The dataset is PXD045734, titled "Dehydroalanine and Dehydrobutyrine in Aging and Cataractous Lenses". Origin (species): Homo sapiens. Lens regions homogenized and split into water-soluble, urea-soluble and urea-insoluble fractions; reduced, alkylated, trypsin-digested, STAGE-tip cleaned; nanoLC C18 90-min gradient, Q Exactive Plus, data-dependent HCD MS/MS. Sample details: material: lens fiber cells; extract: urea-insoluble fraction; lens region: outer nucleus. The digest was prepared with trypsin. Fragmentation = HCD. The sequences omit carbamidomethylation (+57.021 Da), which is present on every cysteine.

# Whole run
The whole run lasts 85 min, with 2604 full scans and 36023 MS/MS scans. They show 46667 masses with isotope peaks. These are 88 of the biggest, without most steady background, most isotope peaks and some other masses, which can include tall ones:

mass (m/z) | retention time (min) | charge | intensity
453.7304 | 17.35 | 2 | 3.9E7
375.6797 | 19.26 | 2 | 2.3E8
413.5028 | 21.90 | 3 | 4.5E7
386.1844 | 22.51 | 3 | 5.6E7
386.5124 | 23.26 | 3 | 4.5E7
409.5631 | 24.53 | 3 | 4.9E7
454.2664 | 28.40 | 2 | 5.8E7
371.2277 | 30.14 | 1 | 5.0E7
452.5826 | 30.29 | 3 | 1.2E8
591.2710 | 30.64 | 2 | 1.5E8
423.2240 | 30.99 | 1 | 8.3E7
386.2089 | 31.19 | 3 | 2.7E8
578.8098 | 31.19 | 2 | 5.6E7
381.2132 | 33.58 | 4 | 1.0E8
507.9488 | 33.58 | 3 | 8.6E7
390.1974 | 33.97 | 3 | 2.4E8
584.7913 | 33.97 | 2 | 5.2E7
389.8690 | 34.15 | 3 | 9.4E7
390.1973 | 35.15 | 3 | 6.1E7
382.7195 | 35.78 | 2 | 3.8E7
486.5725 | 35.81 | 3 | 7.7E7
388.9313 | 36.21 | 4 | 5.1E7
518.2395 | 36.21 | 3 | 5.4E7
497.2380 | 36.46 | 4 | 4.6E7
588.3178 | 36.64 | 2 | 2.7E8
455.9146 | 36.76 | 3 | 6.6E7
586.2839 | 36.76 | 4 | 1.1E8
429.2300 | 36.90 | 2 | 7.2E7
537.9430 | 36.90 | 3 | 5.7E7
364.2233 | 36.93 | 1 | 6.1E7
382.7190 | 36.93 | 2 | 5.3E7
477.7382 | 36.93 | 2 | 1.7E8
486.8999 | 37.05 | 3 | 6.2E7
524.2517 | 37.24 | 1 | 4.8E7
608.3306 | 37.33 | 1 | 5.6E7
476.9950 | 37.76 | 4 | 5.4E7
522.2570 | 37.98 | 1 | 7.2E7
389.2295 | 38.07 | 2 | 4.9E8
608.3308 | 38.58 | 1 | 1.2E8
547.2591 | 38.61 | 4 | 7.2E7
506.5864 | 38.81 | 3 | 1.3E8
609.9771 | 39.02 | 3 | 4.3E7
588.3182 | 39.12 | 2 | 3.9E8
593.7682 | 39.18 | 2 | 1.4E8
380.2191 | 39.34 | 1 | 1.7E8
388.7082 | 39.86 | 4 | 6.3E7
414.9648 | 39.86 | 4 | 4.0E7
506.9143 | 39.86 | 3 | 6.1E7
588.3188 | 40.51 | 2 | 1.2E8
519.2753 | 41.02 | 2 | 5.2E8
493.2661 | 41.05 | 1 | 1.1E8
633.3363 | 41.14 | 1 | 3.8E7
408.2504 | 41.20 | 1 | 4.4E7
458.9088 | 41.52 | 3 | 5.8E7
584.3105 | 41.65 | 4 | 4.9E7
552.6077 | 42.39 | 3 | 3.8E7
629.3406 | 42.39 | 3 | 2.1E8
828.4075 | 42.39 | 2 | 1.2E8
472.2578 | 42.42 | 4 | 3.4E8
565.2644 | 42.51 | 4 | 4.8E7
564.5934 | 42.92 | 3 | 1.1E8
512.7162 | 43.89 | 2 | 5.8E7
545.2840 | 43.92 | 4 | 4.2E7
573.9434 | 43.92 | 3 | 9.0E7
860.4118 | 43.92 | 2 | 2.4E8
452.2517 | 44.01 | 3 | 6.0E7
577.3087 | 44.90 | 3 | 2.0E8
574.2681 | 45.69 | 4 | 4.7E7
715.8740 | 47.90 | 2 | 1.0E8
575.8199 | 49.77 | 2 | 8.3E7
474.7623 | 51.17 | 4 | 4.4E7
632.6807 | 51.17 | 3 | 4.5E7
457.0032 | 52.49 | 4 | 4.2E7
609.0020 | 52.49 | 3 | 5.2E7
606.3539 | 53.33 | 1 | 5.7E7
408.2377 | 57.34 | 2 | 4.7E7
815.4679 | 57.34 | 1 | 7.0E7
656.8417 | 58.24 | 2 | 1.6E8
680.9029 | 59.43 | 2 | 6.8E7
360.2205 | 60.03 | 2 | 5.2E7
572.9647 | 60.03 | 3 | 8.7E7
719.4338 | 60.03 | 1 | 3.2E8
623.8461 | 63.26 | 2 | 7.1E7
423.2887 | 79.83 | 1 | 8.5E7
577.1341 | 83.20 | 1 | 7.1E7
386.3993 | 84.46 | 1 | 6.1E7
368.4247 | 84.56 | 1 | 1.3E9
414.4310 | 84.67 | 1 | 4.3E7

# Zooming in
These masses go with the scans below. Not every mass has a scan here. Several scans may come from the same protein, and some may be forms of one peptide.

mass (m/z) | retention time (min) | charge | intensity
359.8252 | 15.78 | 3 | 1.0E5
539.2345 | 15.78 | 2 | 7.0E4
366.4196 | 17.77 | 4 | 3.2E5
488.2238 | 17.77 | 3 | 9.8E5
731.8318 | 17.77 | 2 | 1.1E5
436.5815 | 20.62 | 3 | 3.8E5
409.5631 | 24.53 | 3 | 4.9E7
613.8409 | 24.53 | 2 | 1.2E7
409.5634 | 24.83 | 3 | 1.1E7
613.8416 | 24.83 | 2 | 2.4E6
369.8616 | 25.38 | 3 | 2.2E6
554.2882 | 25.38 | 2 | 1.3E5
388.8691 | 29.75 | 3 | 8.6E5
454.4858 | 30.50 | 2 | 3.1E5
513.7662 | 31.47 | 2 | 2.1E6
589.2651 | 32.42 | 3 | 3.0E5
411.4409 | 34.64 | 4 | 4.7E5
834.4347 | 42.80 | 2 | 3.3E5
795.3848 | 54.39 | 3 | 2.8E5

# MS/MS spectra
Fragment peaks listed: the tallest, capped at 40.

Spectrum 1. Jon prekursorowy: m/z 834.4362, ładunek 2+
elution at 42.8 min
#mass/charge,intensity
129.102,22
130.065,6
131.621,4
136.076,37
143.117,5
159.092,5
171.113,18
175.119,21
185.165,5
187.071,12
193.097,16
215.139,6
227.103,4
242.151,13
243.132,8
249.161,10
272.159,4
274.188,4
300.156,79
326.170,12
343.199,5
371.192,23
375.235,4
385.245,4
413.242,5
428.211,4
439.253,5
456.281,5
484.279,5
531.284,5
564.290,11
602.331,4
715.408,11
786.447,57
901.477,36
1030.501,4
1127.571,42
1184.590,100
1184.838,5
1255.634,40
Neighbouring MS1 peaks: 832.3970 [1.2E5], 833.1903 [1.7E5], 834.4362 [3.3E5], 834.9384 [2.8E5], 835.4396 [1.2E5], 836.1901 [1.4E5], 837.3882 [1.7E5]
Putative peptide: LGELAGPEDALARQVE
Match probability: 99%
From: Filensin (BFSP1, Q12934)
Annotation:
  143.12 a2
  171.11 b2
  187.07 int(GE)
  215.14 int(EL-28)
  227.10 int(PE)
  242.15 int(LAG)
  243.13 int(EL)
  272.16 a3
  300.16 b3
  371.19 int(GELA)
  385.25 a4
  413.24 b4
  456.28 a5
  484.28 b5
  531.28 y4
  564.29 y10^2
  602.33 y5
  715.41 y6
  786.45 y7
  901.48 y8
  1030.50 y9
  1127.57 y10
  1184.59 y11
  1255.63 y12

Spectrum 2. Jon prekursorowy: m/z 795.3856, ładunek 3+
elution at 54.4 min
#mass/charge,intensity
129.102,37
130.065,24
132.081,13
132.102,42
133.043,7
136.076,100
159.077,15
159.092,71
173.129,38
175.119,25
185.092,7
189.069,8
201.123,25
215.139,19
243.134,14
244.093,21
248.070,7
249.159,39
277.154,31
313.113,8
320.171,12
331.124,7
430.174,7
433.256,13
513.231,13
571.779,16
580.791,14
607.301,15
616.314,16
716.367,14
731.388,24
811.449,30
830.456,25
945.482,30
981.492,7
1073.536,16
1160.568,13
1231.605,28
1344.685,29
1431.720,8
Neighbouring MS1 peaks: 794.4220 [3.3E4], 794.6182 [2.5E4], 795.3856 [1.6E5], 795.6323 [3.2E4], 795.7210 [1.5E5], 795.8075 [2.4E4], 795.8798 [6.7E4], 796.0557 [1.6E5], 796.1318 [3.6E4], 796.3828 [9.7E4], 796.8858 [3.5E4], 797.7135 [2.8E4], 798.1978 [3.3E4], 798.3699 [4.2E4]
Putative peptide: YRLPSNVDQSALSCSLSADGML
Match probability: 99%
From: Alpha-crystallin A chain (CRYAA, P02489)
Annotation:
  132.10 y1
  133.04 imm(C(cam))
  136.08 imm(Y)
  159.08 int(SA)
  173.13 int(LS-28)
  185.09 int(PS)
  189.07 int(GM)
  201.12 int(LS)
  244.09 int(DQ)
  248.07 int(SC)
  313.11 int(DQS-18)
  320.17 b2
  331.12 int(DQS)
  433.26 b3
  513.23 int(PSNVD)
  571.78 b10-18^2
  580.79 b10^2
  607.30 b11-18^2
  616.31 b11^2
  716.37 b13^2
  731.39 b6
  830.46 b7
  945.48 b8
  1073.54 b9
  1160.57 b10
  1231.61 b11
  1344.69 b12
  1431.72 b13

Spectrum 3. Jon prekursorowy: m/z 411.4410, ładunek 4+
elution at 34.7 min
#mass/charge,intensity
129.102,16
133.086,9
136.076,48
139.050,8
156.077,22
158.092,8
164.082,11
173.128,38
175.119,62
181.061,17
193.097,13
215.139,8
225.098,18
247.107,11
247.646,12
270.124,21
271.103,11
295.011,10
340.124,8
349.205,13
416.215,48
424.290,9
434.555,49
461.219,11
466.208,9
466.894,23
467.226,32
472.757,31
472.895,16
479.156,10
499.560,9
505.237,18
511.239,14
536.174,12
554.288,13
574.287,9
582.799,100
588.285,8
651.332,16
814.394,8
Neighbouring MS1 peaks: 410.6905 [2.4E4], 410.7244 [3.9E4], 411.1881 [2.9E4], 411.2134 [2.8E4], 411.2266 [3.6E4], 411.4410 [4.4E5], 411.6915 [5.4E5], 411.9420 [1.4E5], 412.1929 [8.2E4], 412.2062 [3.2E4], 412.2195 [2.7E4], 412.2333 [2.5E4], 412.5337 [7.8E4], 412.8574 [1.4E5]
Putative peptide: [Gln->pyro-Glu]-QDDHGYISREFHR
Match probability: 99%
From: Alpha-crystallin A chain (CRYAA, P02489)
Annotation:
  136.08 imm(Y)
  158.09 y1-17
  175.12 y1
  416.22 y6^2
  434.56 y10^3
  472.76 y7^2
  472.90 y11^3
  479.16 b4
  511.24 y12^3
  536.17 b5
  554.29 y8^2
  574.29 y9-17^2
  582.80 y9^2
  588.29 y4
  651.33 y10^2
  814.39 y6-17

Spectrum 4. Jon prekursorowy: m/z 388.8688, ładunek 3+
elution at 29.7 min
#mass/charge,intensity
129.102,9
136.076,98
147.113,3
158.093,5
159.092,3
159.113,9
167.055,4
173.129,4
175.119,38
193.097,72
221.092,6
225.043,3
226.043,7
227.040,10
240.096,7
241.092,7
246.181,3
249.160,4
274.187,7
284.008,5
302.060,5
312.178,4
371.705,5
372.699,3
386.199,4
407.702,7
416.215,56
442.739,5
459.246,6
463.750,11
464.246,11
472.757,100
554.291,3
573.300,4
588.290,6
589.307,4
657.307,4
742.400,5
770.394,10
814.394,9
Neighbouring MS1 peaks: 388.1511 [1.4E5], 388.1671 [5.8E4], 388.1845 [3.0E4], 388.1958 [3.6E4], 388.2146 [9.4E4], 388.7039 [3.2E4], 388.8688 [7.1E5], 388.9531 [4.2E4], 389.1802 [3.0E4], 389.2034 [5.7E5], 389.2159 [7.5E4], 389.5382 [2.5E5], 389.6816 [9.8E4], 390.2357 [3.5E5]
Against scan 3, this peptide measures about 478.15 Da lighter. The peaks in common include that scan's y1, y4, y6^2, y7^2 and y8^2.
Putative peptide: GYISREFHR
Match probability: 99%
From: Alpha-crystallin A chain (CRYAA, P02489)
Annotation:
  136.08 imm(Y)
  158.09 y1-17
  175.12 y1
  193.10 a2
  221.09 b2
  312.18 y2
  372.70 y5^2
  407.70 y6-17^2
  416.22 y6^2
  459.25 y3
  463.75 y7-18^2
  464.25 y7-17^2
  472.76 y7^2
  554.29 y8^2
  588.29 y4
  814.39 y6-17

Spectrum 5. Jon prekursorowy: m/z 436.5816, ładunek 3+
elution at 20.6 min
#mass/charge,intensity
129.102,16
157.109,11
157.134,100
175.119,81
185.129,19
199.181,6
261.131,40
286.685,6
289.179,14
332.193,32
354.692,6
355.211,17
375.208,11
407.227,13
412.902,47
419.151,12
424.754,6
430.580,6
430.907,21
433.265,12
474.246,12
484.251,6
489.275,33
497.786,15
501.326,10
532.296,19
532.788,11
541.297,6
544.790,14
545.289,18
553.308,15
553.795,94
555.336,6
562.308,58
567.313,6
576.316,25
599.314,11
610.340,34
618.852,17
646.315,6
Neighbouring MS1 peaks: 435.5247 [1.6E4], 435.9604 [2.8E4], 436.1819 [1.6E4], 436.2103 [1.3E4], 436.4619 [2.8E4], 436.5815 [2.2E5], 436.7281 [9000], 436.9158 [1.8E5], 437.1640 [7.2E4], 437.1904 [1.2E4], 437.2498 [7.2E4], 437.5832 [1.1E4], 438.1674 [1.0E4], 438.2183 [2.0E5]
Putative peptide: ALEQ[Deamidated]RHAGLRR
Match probability: 99%
From: Filensin (BFSP1, Q12934)
Annotation:
  157.11 y1-18
  157.13 a2
  175.12 y1
  185.13 b2
  286.69 y5^2
  332.19 y8^3
  355.21 y6^2
  375.21 y9^3
  412.90 y10^3
  424.75 y7-17^2
  430.58 parent-18^3
  430.91 parent-17^3
  433.27 y7^2
  489.28 y8-17^2
  497.79 y8^2
  501.33 y4
  553.31 y9-18^2
  553.80 y9-17^2
  555.34 y5-17
  562.31 y9^2
  567.31 b10^2
  599.31 b5
  610.34 y10-17^2
  618.85 y10^2

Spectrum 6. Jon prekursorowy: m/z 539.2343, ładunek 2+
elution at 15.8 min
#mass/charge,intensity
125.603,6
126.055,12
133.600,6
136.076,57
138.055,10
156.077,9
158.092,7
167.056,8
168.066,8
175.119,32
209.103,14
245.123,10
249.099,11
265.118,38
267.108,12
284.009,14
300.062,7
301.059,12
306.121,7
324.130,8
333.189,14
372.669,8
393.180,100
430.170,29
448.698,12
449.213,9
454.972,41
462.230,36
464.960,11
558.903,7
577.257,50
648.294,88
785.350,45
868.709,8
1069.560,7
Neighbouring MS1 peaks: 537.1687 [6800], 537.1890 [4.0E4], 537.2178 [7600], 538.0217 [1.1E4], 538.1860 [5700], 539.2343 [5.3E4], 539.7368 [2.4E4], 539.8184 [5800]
Putative peptide: YEHADEASR
Match probability: 99%
From: Filensin (BFSP1, Q12934)
Annotation:
  136.08 imm(Y)
  158.09 y1-17
  175.12 y1
  209.10 int(HA)
  245.12 y2-17
  249.10 int(EH-18)
  265.12 a2
  267.11 int(EH)
  324.13 int(HAD)
  333.19 y3
  393.18 y7^2
  430.17 b3
  448.70 y8-18^2
  462.23 y4
  577.26 y5
  648.29 y6
  785.35 y7

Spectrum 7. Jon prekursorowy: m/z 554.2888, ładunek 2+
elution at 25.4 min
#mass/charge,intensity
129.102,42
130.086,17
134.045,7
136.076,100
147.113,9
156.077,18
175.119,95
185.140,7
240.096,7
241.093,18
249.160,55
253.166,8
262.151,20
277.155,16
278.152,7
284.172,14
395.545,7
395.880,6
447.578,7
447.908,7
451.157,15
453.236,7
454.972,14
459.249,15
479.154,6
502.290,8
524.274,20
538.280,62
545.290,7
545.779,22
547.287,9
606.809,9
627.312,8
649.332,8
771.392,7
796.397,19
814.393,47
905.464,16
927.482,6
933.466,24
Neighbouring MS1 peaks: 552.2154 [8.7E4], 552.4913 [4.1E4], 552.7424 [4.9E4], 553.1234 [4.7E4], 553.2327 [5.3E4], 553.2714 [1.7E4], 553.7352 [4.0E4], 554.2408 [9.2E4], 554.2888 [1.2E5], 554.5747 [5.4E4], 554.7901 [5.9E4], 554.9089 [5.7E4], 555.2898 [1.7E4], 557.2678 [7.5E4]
Putative peptide: YISREFHR
Match probability: 90%
From: Alpha-crystallin A chain (CRYAA, P02489)
Annotation:
  136.08 imm(Y)
  175.12 y1
  249.16 a2
  277.16 b2
  459.25 y3
  545.29 parent-18^2
  545.78 parent-17^2
  649.33 b5
  796.40 b6
  814.39 y6-17
  905.46 a7
  927.48 y7-17
  933.47 b7

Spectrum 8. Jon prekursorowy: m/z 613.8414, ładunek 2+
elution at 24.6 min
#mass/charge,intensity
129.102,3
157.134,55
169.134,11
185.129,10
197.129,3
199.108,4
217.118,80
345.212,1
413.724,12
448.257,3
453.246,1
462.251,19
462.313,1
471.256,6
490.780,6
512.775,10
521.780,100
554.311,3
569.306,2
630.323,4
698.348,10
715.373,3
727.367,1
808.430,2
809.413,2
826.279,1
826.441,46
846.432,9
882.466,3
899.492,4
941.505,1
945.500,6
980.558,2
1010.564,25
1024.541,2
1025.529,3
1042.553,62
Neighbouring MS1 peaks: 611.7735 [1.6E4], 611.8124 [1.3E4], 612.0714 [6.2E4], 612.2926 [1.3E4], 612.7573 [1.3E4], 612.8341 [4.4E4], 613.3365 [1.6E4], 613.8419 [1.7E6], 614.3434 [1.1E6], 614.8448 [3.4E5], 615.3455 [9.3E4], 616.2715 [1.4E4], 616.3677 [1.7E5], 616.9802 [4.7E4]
Putative peptide: AIPVSREEKPT
Match probability: 99%
From: Alpha-crystallin A chain (CRYAA, P02489)
Annotation:
  157.13 a2
  169.13 int(PV-28)
  185.13 b2
  197.13 int(PV)
  199.11 y2-18
  217.12 y2
  345.21 y3
  512.78 y9-18^2
  521.78 y9^2
  554.31 b10^2
  569.31 int(PVSRE)
  698.35 int(PVSREE)
  846.43 y7
  882.47 b8
  945.50 y8
  1010.56 b9
  1024.54 y9-18
  1025.53 y9-17
  1042.55 y9

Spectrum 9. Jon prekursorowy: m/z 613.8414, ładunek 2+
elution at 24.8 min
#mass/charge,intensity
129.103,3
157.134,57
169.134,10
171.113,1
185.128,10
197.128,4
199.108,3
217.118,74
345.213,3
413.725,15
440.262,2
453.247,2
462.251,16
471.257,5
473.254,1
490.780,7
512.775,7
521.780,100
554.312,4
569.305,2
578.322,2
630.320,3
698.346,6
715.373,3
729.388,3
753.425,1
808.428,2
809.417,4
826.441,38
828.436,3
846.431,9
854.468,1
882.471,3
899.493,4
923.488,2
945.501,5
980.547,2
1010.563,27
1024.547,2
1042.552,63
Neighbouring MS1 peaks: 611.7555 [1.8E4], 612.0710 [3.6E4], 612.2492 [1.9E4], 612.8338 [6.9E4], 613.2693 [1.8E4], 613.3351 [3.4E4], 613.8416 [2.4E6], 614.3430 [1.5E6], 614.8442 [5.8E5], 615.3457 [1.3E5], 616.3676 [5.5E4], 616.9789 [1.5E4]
Same precursor as scan 8 and at about the same time. The peaks in common include that scan's b9, b10^2, y2, y3, y7, y8, y9 and y9^2.
Putative peptide: AIPVSREEKPT
Match probability: 99%
From: Alpha-crystallin A chain (CRYAA, P02489)
Annotation:
  157.13 a2
  169.13 int(PV-28)
  185.13 b2
  197.13 int(PV)
  199.11 y2-18
  217.12 y2
  345.21 y3
  440.26 int(PVSR)
  473.25 y8^2
  512.78 y9-18^2
  521.78 y9^2
  554.31 b10^2
  569.31 int(PVSRE)
  578.32 y10^2
  698.35 int(PVSREE)
  753.43 b7
  846.43 y7
  854.47 a8
  882.47 b8
  945.50 y8
  1010.56 b9
  1024.55 y9-18
  1042.55 y9

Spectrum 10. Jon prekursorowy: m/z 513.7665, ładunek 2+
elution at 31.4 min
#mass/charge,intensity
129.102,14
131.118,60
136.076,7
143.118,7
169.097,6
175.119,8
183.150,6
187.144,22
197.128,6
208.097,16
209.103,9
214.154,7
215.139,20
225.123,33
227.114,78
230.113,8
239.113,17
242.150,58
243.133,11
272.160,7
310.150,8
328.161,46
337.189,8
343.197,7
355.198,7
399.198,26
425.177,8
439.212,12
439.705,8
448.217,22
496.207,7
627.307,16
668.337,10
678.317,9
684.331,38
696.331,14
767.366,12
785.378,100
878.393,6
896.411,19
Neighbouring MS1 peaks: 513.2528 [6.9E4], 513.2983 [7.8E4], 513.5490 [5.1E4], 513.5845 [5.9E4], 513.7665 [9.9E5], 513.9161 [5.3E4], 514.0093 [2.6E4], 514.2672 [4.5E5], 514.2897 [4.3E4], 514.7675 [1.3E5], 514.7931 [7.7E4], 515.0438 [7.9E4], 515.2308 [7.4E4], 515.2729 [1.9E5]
Putative peptide: IQTGLDATHA
Match probability: 99%
From: Alpha-crystallin A chain (CRYAA, P02489)
Annotation:
  209.10 y2-18
  214.15 a2
  225.12 b2-17
  227.11 y2
  230.11 int(QT)
  239.11 int(TH)
  242.15 b2
  272.16 int(TGL)
  310.15 y3-18
  328.16 y3
  343.20 b3
  399.20 y4
  425.18 int(DATH)
  448.22 y9-18^2
  627.31 y6
  684.33 y7
  767.37 y8-18
  785.38 y8
  896.41 y9-17

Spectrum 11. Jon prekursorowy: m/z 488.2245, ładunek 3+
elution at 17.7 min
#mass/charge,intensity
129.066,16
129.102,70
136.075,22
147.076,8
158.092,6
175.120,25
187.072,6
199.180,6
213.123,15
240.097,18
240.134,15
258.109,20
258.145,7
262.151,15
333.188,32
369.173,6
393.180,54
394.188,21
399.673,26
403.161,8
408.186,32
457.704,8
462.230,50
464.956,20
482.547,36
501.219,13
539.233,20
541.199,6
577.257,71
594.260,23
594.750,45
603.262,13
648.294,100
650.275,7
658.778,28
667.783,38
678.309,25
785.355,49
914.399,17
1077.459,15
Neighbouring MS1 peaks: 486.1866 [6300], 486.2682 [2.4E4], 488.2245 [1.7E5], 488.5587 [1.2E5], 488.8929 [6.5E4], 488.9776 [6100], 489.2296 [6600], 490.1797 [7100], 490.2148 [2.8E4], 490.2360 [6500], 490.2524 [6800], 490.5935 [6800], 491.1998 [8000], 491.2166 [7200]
Against scan 6, this peptide measures about 385.20 Da heavier. Shared peaks include scan 6's y1, y3, y4, y5, y6, y7 and y7^2.
Putative peptide: KEQYEHADEASR
Match probability: 99%
From: Filensin (BFSP1, Q12934)
Annotation:
  136.08 imm(Y)
  158.09 y1-17
  175.12 y1
  187.07 int(AD)
  240.10 int(EQ-18)
  240.13 b2-18
  258.11 int(EQ)
  258.15 b2
  262.15 y2
  333.19 y3
  369.17 b3-17
  393.18 y7^2
  399.67 b6-17^2
  408.19 b6^2
  457.70 y8^2
  462.23 y4
  482.55 parent-17^3
  501.22 b8^2
  539.23 y9^2
  577.26 y5
  594.26 y10-18^2
  594.75 y10-17^2
  603.26 y10^2
  648.29 y6
  658.78 y11-18^2
  667.78 y11^2
  678.31 b5
  785.36 y7
  914.40 y8
  1077.46 y9

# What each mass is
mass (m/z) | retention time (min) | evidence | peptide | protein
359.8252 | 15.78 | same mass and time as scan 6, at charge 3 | YEHADEASR | BFSP1
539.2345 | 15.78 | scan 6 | YEHADEASR | BFSP1
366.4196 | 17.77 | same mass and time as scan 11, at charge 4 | KEQYEHADEASR | BFSP1
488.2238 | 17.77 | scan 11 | KEQYEHADEASR | BFSP1
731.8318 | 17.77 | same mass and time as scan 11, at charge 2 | KEQYEHADEASR | BFSP1
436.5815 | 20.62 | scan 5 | ALEQ[Deamidated]RHAGLRR | BFSP1
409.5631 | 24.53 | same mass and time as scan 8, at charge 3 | AIPVSREEKPT | CRYAA
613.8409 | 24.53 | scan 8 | AIPVSREEKPT | CRYAA
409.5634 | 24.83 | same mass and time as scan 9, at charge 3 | AIPVSREEKPT | CRYAA
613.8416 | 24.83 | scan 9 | AIPVSREEKPT | CRYAA
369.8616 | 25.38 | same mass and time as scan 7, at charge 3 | YISREFHR | CRYAA
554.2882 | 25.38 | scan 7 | YISREFHR | CRYAA
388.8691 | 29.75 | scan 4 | GYISREFHR | CRYAA
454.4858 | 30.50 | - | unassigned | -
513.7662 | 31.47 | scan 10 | IQTGLDATHA | CRYAA
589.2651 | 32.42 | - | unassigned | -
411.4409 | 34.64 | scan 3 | [Gln->pyro-Glu]-QDDHGYISREFHR | CRYAA
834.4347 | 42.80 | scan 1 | LGELAGPEDALARQVE | BFSP1
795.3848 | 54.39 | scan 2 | YRLPSNVDQSALSCSLSADGML | CRYAA

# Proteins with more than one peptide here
- Scans 1, 5, 6 and 11: 4 peptides of Filensin (BFSP1, Q12934). These scans cover residues 12-23, 60-70 and 78-93 of its 665 residues.
- Scans 2, 3, 4, 7, 8, 9 and 10: 6 peptides of Alpha-crystallin A chain (CRYAA, P02489). These scans cover residues 104-116, 118-139, 146-155 and 158-168 of its 173 residues.